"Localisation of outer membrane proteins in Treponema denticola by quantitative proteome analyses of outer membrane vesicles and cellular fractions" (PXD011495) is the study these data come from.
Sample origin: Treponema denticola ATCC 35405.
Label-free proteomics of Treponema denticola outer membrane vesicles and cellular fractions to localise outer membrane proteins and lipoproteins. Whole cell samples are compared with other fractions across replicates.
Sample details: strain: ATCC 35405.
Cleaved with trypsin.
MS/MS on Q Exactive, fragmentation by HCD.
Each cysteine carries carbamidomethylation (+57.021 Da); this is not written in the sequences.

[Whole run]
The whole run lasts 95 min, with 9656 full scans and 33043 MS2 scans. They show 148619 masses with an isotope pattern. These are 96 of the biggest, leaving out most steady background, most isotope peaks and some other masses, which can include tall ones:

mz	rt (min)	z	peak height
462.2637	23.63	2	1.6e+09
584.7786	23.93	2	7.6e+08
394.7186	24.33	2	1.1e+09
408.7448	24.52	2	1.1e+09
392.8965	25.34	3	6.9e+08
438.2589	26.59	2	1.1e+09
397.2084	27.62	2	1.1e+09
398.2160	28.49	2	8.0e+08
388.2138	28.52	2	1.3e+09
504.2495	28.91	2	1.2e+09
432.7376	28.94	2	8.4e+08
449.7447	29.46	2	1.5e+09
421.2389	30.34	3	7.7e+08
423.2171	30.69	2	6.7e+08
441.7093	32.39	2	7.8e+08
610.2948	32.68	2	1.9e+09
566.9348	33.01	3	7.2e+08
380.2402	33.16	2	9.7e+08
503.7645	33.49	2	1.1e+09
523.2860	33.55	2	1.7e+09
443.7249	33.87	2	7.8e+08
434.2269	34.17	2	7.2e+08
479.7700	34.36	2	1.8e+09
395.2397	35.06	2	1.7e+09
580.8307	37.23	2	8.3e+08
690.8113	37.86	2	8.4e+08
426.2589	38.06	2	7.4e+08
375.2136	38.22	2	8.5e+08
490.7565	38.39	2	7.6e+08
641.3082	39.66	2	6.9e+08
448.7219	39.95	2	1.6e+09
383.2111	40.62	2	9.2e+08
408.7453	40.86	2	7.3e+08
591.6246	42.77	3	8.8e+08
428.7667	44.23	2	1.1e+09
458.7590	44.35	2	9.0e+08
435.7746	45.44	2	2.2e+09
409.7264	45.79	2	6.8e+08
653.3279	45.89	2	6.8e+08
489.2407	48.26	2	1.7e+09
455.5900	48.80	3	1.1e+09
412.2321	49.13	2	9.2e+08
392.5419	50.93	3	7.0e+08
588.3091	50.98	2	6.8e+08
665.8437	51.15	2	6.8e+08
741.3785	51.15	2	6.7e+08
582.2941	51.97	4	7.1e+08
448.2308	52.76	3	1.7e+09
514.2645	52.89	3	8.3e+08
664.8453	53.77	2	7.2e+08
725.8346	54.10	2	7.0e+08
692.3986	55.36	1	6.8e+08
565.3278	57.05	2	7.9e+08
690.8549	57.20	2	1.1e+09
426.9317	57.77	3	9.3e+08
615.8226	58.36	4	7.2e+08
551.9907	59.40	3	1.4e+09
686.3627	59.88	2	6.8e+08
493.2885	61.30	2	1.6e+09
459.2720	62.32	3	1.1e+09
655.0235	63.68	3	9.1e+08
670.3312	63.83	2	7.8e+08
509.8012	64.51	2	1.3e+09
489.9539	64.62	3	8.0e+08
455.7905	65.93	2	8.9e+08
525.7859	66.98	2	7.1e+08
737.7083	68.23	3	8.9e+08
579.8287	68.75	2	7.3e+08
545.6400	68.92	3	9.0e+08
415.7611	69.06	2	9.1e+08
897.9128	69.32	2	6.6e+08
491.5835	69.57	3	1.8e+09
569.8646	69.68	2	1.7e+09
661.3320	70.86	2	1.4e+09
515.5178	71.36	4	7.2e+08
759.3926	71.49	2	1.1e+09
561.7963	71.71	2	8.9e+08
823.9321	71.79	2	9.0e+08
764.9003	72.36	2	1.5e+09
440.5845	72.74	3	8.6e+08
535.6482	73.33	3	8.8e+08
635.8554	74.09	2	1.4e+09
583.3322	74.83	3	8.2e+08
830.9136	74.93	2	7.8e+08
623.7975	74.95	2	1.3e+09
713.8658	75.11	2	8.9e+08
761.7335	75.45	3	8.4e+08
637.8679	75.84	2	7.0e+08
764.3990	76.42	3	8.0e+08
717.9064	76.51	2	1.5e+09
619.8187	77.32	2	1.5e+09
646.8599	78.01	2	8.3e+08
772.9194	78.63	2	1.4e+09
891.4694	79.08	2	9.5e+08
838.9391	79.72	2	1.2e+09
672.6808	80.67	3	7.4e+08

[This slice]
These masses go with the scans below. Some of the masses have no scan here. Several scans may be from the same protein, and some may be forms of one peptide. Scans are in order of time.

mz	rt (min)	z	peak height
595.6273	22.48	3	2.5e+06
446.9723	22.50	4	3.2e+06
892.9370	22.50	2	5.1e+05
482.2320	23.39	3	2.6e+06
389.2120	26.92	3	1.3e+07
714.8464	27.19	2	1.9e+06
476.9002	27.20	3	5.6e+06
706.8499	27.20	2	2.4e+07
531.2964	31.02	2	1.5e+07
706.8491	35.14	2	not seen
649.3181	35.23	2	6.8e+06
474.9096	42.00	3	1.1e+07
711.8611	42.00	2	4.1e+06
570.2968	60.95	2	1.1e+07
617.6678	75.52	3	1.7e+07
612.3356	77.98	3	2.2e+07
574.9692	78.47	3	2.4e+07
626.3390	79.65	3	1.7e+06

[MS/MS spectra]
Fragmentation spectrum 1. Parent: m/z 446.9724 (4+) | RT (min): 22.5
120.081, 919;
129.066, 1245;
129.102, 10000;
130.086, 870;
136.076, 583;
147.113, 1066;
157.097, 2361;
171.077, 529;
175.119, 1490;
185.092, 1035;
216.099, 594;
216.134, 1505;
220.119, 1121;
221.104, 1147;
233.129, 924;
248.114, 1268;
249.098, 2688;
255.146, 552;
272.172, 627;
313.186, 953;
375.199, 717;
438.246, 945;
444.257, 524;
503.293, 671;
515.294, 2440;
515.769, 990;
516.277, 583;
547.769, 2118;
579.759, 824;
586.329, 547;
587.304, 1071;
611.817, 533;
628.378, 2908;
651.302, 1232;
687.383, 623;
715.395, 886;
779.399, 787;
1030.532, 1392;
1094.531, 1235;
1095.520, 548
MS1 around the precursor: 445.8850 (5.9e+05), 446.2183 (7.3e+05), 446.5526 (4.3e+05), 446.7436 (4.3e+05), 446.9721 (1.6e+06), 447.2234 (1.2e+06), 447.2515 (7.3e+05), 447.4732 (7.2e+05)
Ion assignments: 129.102 is a_2, 157.097 is b_2, 175.119 is y_1, 1094.531 is y_9-CH4SO, 313.186 is internal PSK, 375.199 is y_3, 503.293 is y_4, 687.383 is y_6-CH4SO, 216.099 is internal GAS, 136.076 is imm. Y, 586.329 is y_5-CH4SO
Interpretation: VGASPSKPYM[+15.9949]TM[+15.9949]KAER
Conf.: 0.90
From: Outer membrane hemin-binding protein A (TDE_2056, Q73L10)

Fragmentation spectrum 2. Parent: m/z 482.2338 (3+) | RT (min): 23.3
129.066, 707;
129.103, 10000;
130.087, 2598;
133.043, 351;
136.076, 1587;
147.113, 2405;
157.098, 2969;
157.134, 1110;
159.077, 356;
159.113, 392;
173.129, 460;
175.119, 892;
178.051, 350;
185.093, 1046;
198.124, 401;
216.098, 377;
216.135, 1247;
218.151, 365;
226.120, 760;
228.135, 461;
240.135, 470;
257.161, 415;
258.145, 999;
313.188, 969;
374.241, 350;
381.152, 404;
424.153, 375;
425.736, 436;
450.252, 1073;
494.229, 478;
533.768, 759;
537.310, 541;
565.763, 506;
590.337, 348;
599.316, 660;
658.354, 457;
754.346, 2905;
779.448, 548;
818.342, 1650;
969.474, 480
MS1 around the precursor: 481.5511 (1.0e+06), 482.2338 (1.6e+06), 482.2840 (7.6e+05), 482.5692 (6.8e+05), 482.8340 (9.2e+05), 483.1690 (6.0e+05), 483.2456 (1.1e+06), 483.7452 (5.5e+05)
Ion assignments: 129.103 is a_2, 157.098 is b_2, 754.346 is y_6-CH4SO, 130.087 is y_1-NH3, 147.113 is y_1, 818.342 is y_6, 136.076 is imm. Y, 216.135 is internal SK, 185.093 is internal SP, 313.188 is internal PSK, 533.768 is y_9-CH4SO 2+, 129.066 is internal GA, 565.763 is y_9 2+, 969.474 is y_8-CH4SO, 494.229 is y_4-CH4SO, 228.135 is b_3, 198.124 is internal SK-H2O, 216.098 is internal GAS, 159.077 is internal AS
Interpretation: VGASPSKPYM[+15.9949]TM[+31.9898]K
Conf.: 0.35
Alternative assignments: another sequence or form [0.65]
From: Outer membrane hemin-binding protein A (TDE_2056, Q73L10), if the peptide is right

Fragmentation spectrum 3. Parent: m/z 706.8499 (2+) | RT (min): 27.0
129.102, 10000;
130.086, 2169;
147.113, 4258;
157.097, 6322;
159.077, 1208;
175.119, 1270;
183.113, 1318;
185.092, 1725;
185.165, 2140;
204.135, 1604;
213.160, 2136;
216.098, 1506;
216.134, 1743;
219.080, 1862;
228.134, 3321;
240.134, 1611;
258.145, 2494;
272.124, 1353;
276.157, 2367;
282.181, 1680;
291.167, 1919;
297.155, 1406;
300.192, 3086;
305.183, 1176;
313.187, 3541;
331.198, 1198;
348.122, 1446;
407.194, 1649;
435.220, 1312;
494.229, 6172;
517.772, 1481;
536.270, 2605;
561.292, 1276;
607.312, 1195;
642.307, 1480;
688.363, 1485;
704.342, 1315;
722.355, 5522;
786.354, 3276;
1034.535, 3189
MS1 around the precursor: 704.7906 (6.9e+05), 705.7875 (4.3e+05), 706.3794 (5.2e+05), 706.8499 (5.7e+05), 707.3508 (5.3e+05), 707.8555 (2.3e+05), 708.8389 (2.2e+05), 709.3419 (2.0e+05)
Ion assignments: 129.102 is a_2, 157.097 is b_2, 722.355 is y_6-CH4SO, 147.113 is y_1, 313.187 is internal PSK, 228.134 is b_3, 786.354 is y_6, 1034.535 is y_9-CH4SO, 130.086 is y_1-NH3, 216.098 is internal GAS, 297.155 is b_4-H2O, 272.124 is internal SPS
Interpretation: VGASPSKPYM[+15.9949]TMK
Conf.: 0.65
Alternative assignments: VGASPSKPYMTM[+15.9949]K [0.20]
Positional isomers that this scan does not fully resolve.
From: Outer membrane hemin-binding protein A (TDE_2056, Q73L10)

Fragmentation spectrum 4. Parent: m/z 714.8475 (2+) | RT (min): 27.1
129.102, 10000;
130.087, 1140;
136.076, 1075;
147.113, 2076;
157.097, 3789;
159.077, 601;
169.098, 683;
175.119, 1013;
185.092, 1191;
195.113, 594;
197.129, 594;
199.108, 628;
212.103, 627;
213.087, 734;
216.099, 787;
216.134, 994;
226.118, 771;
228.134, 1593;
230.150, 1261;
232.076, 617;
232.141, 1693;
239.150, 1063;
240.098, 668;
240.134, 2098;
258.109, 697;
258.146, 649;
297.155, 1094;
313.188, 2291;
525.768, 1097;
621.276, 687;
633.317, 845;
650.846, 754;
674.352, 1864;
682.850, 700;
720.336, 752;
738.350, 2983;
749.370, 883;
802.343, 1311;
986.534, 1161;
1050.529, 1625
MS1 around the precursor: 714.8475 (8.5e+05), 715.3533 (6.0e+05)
Ion assignments: 129.102 is a_2, 157.097 is b_2, 738.350 is y_6-CH4SO, 313.188 is internal PSK, 147.113 is y_1, 1050.529 is y_9-CH4SO, 228.134 is b_3, 802.343 is y_6, 230.150 is y_2-CH4SO, 130.087 is y_1-NH3, 297.155 is b_4-H2O, 136.076 is imm. Y, 216.099 is internal GAS, 720.336 is internal PSKPYM[+15.9949], 682.850 is precursor-CH4SO 2+
Interpretation: VGASPSKPYM[+15.9949]TM[+15.9949]K
Conf.: 0.90
From: Outer membrane hemin-binding protein A (TDE_2056, Q73L10)

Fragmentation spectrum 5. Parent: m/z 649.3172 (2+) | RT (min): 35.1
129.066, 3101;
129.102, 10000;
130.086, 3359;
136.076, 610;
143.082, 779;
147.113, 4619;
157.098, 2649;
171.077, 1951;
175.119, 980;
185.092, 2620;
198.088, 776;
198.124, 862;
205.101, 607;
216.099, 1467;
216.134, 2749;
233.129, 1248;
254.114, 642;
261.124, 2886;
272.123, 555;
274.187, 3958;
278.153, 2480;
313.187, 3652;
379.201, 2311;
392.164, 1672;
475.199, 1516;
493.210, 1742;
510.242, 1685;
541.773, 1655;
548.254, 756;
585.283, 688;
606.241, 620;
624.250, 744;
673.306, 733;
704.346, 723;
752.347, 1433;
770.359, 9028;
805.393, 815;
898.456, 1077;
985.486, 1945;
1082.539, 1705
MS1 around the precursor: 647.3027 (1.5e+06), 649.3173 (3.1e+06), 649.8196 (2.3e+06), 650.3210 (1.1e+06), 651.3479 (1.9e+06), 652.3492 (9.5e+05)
Ion assignments: 129.102 is y_1-H2O, 770.359 is y_6, 147.113 is y_1, 313.187 is internal PSK, 130.086 is y_1-NH3, 129.066 is b_2, 261.124 is y_2-NH3, 216.134 is internal SK, 157.098 is internal SP-CO, 185.092 is internal SP, 278.153 is y_2, 379.201 is y_3, 985.486 is y_8, 493.210 is y_4-NH3, 1082.539 is y_9, 510.242 is y_4, 392.164 is internal PYM, 541.773 is y_9 2+, 216.099 is b_3, 752.347 is y_6-H2O, 898.456 is y_7, 198.124 is internal SK-H2O, 198.088 is b_3-H2O, 624.250 is internal PYMTM, 673.306 is y_5, 704.346 is internal PSKPYM, 585.283 is y_10 2+, 254.114 is internal SPS-H2O, 136.076 is imm. Y, 272.123 is internal SPS
Interpretation: GASPSKPYMTMK
Conf.: 0.99
From: Outer membrane hemin-binding protein A (TDE_2056, Q73L10)

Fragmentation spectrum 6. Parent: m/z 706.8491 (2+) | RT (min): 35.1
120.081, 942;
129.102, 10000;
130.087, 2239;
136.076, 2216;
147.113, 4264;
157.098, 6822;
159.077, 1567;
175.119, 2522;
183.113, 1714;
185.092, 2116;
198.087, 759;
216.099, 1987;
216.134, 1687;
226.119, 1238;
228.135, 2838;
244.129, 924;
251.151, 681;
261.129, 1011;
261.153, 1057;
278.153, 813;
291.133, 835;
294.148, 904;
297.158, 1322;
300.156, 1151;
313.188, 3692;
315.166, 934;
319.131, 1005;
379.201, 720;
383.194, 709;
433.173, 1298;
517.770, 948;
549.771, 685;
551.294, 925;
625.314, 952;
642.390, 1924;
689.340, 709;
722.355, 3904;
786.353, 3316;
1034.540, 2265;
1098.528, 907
Compared with scan 4, this peptide measures about 16.00 Da lighter. Shared peaks include scan 4's b_2, b_3 and y_1. Shifted by that mass: scan 4's y_6 to 786.353.
Ion assignments: 129.102 is a_2, 157.098 is b_2, 147.113 is y_1, 722.355 is y_6-CH4SO, 313.188 is internal PSK, 786.353 is y_6, 228.135 is b_3, 1034.540 is y_9-CH4SO, 130.087 is y_1-NH3, 136.076 is imm. Y, 185.092 is internal SP, 216.099 is internal GAS, 216.134 is internal SK, 159.077 is internal AS, 297.158 is b_4-H2O, 261.129 is y_2-NH3, 517.770 is y_9-CH4SO 2+, 315.166 is b_4, 1098.528 is y_9, 278.153 is y_2, 198.087 is internal GAS-H2O, 379.201 is y_3, 549.771 is y_9 2+
Interpretation: VGASPSKPYM[+15.9949]TMK
Conf.: 0.98
From: Outer membrane hemin-binding protein A (TDE_2056, Q73L10)

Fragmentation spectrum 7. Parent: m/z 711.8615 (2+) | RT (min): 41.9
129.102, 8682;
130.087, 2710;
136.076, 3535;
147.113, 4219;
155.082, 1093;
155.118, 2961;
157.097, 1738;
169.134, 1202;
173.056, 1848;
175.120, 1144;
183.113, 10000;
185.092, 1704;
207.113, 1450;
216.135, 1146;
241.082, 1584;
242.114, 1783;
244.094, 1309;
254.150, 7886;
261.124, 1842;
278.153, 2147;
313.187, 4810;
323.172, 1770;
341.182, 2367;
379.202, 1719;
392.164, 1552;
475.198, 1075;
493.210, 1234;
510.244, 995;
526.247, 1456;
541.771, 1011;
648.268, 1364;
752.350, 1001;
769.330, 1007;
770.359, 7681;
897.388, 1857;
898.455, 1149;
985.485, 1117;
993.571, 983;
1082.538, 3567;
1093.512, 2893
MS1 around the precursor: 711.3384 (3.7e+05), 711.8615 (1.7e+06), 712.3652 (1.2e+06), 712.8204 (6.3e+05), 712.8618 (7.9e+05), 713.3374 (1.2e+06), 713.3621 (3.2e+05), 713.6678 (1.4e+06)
Against scan 6, the neutral mass is about 10.02 Da heavier. Recurring here: that scan's y_1, y_2 and y_3.
Ion assignments: 183.113 is b_2, 129.102 is y_1-H2O, 254.150 is b_3, 770.359 is y_6, 313.187 is a_4, 147.113 is y_1, 1082.538 is y_9, 136.076 is imm. Y, 155.118 is a_2, 130.087 is y_1-NH3, 341.182 is b_4, 278.153 is y_2, 261.124 is y_2-NH3, 323.172 is b_4-H2O, 157.097 is internal SP-CO, 379.202 is y_3, 185.092 is internal SP, 392.164 is internal PYM, 493.210 is y_4-NH3, 898.455 is y_7, 216.135 is internal SK, 985.485 is y_8, 541.771 is y_9 2+, 752.350 is y_6-H2O, 510.244 is y_4
Interpretation: [+26.0157]-VGASPSKPYMTMK
Conf.: 0.90
From: Outer membrane hemin-binding protein A (TDE_2056, Q73L10)

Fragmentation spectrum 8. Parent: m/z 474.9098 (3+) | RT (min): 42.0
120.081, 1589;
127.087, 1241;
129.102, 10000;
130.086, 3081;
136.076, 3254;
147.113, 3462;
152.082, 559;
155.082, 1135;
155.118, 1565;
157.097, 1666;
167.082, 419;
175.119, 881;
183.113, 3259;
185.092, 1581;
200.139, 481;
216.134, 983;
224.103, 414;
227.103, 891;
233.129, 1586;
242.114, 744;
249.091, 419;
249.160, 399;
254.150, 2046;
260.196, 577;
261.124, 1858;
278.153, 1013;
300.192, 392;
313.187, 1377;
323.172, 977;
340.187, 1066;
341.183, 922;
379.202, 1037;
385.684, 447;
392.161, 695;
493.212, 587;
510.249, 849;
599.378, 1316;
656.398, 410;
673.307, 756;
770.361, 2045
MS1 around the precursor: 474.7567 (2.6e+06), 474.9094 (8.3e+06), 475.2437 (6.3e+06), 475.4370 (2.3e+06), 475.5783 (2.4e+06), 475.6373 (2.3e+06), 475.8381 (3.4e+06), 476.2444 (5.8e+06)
Same neutral mass as scan 7, at another charge and at about the same time. Recurring here: that scan's b_2, b_3, b_4, y_1, y_2, y_3 and y_6.
Ion assignments: 129.102 is y_1-H2O, 147.113 is y_1, 183.113 is b_2, 136.076 is imm. Y, 130.086 is y_1-NH3, 254.150 is b_3, 770.361 is y_6, 261.124 is y_2-NH3, 157.097 is internal SP-CO, 185.092 is internal SP, 155.118 is a_2, 313.187 is a_4, 379.202 is y_3, 278.153 is y_2, 216.134 is internal SK, 323.172 is b_4-H2O, 341.183 is b_4, 673.307 is y_5, 493.212 is y_4-NH3, 385.684 is y_6 2+, 167.082 is internal SP-H2O
Interpretation: [+26.0157]-VGASPSKPYMTMK
Conf.: 0.85
Alternative assignments: another sequence or form [0.15]
From: Outer membrane hemin-binding protein A (TDE_2056, Q73L10)

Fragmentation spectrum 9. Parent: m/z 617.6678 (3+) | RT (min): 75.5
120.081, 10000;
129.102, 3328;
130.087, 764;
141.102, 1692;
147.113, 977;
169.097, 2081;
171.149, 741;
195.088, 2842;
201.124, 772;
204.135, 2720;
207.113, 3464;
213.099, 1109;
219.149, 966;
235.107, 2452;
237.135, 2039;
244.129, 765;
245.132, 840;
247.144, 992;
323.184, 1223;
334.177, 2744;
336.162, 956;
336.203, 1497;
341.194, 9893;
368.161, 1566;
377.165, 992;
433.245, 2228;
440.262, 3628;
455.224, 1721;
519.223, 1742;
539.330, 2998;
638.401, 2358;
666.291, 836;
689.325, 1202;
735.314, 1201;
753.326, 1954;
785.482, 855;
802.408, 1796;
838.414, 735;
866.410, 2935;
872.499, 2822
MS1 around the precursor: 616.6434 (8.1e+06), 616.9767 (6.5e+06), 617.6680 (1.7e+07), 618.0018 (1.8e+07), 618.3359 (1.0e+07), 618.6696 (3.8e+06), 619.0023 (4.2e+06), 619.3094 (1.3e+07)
Ion assignments: 120.081 is imm. F, 341.194 is y_3, 440.262 is y_4, 207.113 is internal FS-CO, 129.102 is y_1-H2O, 539.330 is y_5, 866.410 is b_8, 195.088 is internal HG, 872.499 is y_8, 334.177 is internal SFV, 204.135 is y_2, 235.107 is internal FS, 638.401 is y_6, 433.245 is internal SFVV, 237.135 is internal VH, 753.326 is b_7, 802.408 is b_8-CH4SO, 519.223 is b_5, 455.224 is b_5-CH4SO, 368.161 is b_7-H2O 2+, 336.203 is internal VVH, 323.184 is y_3-H2O, 689.325 is b_7-CH4SO, 735.314 is b_7-H2O, 247.144 is internal FV, 377.165 is b_7 2+, 147.113 is y_1, 219.149 is internal FV-CO, 666.291 is b_6, 201.124 is internal SL, 244.129 is b_2, 130.087 is y_1-NH3, 838.414 is a_8
Interpretation: KDAGM[+15.9949]FSLISFVVVHGK
Conf.: 0.99
From: Outer membrane hemin-binding protein A (TDE_2056, Q73L10)

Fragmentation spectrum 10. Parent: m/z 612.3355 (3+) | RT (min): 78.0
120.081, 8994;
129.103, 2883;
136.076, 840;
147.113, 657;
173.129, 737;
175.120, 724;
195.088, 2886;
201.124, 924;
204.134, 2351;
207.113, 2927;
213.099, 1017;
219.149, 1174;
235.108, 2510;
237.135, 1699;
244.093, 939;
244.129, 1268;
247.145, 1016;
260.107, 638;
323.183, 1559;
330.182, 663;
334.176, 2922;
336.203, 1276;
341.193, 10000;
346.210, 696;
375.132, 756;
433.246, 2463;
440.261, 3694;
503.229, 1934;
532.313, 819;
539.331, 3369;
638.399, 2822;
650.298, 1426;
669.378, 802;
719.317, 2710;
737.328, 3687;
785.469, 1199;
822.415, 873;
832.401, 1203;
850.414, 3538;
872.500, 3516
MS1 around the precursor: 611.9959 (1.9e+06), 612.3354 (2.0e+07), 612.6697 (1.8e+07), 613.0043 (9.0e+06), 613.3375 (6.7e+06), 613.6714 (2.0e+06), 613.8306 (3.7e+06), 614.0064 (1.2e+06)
Against scan 9, this peptide measures about 16.00 Da lighter. The peaks in common include that scan's b_2, y_1, y_2, y_3, y_4, y_5, y_6 and y_8. Shifted by that mass: that scan's b_5 to 503.229, b_6 to 650.298, b_7 to 737.328, b_8 to 850.414.
Ion assignments: 341.193 is y_3, 120.081 is imm. F, 440.261 is y_4, 737.328 is b_7, 850.414 is b_8, 872.500 is y_8, 539.331 is y_5, 207.113 is internal FS-CO, 334.176 is internal SFV, 195.088 is internal HG, 129.103 is y_1-H2O, 638.399 is y_6, 719.317 is b_7-H2O, 235.108 is internal FS, 433.246 is internal SFVV, 204.134 is y_2, 503.229 is b_5, 237.135 is internal VH, 323.183 is y_3-H2O, 650.298 is b_6, 336.203 is internal VVH, 244.129 is b_2, 832.401 is b_8-H2O, 785.469 is y_7, 219.149 is internal FV-CO, 247.145 is internal FV, 244.093 is internal DAG, 201.124 is internal SL, 822.415 is a_8, 375.132 is internal DAGM, 173.129 is internal SL-CO, 346.210 is internal FVV, 147.113 is y_1, 260.107 is internal AGM
Interpretation: KDAGMFSLISFVVVHGK
Conf.: 0.99
From: Outer membrane hemin-binding protein A (TDE_2056, Q73L10)

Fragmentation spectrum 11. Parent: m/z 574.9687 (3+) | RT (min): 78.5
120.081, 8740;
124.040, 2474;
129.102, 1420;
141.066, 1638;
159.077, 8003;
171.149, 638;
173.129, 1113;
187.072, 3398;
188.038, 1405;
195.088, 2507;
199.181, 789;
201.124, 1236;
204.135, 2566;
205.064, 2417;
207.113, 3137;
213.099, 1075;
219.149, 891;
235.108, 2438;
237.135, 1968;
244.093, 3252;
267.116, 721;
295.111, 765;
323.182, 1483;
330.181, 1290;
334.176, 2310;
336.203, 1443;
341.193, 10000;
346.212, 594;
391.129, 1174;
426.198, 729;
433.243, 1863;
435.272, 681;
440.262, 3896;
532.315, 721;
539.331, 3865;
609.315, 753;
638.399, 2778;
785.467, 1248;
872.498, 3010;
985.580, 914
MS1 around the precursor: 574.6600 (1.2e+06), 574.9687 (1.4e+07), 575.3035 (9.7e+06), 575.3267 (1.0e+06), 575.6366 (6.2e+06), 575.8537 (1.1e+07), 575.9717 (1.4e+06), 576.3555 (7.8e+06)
Relative to scan 9, this peptide measures about 128.10 Da lighter. The peaks in common include scan 9's y_2, y_3, y_4, y_5, y_6 and y_8. Moved by the same mass: scan 9's b_5 to 391.129 (b_4 here).
Ion assignments: 341.193 is y_3, 120.081 is imm. F, 159.077 is a_2, 440.262 is y_4, 539.331 is y_5, 187.072 is b_2, 244.093 is b_3, 207.113 is internal FS-CO, 872.498 is y_8, 638.399 is y_6, 204.135 is y_2, 195.088 is internal HG, 235.108 is internal FS, 205.064 is internal GM[+15.9949], 334.176 is internal SFV, 237.135 is internal VH, 433.243 is internal SFVV, 323.182 is y_3-H2O, 336.203 is internal VVH, 129.102 is y_1-H2O, 785.467 is y_7, 201.124 is internal SL, 391.129 is b_4, 173.129 is internal SL-CO, 985.580 is y_9, 295.111 is internal M[+15.9949]F, 267.116 is internal M[+15.9949]F-CO, 435.272 is internal VVVH, 346.212 is internal FVV
Interpretation: DAGM[+15.9949]FSLISFVVVHGK
Conf.: 0.99
From: Outer membrane hemin-binding protein A (TDE_2056, Q73L10)

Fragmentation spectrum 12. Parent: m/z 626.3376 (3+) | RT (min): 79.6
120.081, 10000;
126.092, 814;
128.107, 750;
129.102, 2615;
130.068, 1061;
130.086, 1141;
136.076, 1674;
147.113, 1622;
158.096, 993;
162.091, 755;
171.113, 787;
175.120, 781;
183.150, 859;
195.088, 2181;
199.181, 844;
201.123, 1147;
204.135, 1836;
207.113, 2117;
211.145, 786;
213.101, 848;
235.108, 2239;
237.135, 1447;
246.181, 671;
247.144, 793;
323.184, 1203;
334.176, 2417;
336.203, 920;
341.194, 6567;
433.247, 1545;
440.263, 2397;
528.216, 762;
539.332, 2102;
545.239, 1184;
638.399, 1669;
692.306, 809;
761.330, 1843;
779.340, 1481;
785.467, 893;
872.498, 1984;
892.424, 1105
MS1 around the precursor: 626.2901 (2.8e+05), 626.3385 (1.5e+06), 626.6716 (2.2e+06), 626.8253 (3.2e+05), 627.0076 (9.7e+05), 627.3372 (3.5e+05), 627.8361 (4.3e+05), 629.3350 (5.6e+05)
Against scan 10, this peptide measures about 42.01 Da heavier. The peaks in common include scan 10's y_1, y_2, y_3, y_4, y_5, y_6, y_7 and y_8. Shifted by that mass: that scan's b_5 to 545.239, b_6 to 692.306, b_7 to 779.340, b_8 to 892.424.
Ion assignments: 120.081 is imm. F, 341.194 is y_3, 129.102 is y_1-H2O, 334.176 is internal SFV, 440.263 is y_4, 235.108 is internal FS, 195.088 is internal HG, 207.113 is internal FS-CO, 539.332 is y_5, 872.498 is y_8, 761.330 is b_7-H2O, 204.135 is y_2, 638.399 is y_6, 147.113 is y_1, 433.247 is internal SFVV, 779.340 is b_7, 237.135 is internal VH, 323.184 is y_3-H2O, 545.239 is b_5, 201.123 is internal SL, 130.086 is y_1-NH3, 892.424 is b_8, 336.203 is internal VVH, 785.467 is y_7, 692.306 is b_6, 247.144 is internal FV, 171.113 is b_1, 528.216 is b_5-NH3
Interpretation: [+42.0106]-KDAGMFSLISFVVVHGK
Conf.: 0.85
Alternative assignments: another sequence or form [0.15]
From: Outer membrane hemin-binding protein A (TDE_2056, Q73L10)

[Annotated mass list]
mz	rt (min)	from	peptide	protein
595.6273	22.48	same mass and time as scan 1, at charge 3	VGASPSKPYM[+15.9949]TM[+15.9949]KAER	Outer membrane hemin-binding protein A (Q73L10)
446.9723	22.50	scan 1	VGASPSKPYM[+15.9949]TM[+15.9949]KAER	Outer membrane hemin-binding protein A (Q73L10)
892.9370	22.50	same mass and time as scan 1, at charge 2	VGASPSKPYM[+15.9949]TM[+15.9949]KAER	Outer membrane hemin-binding protein A (Q73L10)
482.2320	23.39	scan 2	VGASPSKPYM[+15.9949]TM[+31.9898]K (only a guess)	Outer membrane hemin-binding protein A (Q73L10), if the peptide is right
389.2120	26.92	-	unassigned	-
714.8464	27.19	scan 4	VGASPSKPYM[+15.9949]TM[+15.9949]K	Outer membrane hemin-binding protein A (Q73L10)
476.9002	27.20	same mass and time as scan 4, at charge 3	VGASPSKPYM[+15.9949]TM[+15.9949]K	Outer membrane hemin-binding protein A (Q73L10)
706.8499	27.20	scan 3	VGASPSKPYM[+15.9949]TMK (site uncertain)	Outer membrane hemin-binding protein A (Q73L10)
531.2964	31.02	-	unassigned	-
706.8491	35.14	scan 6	VGASPSKPYM[+15.9949]TMK	Outer membrane hemin-binding protein A (Q73L10)
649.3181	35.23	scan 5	GASPSKPYMTMK	Outer membrane hemin-binding protein A (Q73L10)
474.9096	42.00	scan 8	[+26.0157]-VGASPSKPYMTMK	Outer membrane hemin-binding protein A (Q73L10)
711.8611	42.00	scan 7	[+26.0157]-VGASPSKPYMTMK	Outer membrane hemin-binding protein A (Q73L10)
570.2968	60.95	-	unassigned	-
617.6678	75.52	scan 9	KDAGM[+15.9949]FSLISFVVVHGK	Outer membrane hemin-binding protein A (Q73L10)
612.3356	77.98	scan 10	KDAGMFSLISFVVVHGK	Outer membrane hemin-binding protein A (Q73L10)
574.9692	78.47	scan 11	DAGM[+15.9949]FSLISFVVVHGK	Outer membrane hemin-binding protein A (Q73L10)
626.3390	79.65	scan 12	[+42.0106]-KDAGMFSLISFVVVHGK	Outer membrane hemin-binding protein A (Q73L10)

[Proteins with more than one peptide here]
- Scans 1, 3, 4, 5, 6, 7, 8, 9, 10, 11 and 12: 5 peptides of Outer membrane hemin-binding protein A (TDE_2056, Q73L10). These scans cover residues 315-347 of its 403 residues. Scan 2 may belong here too.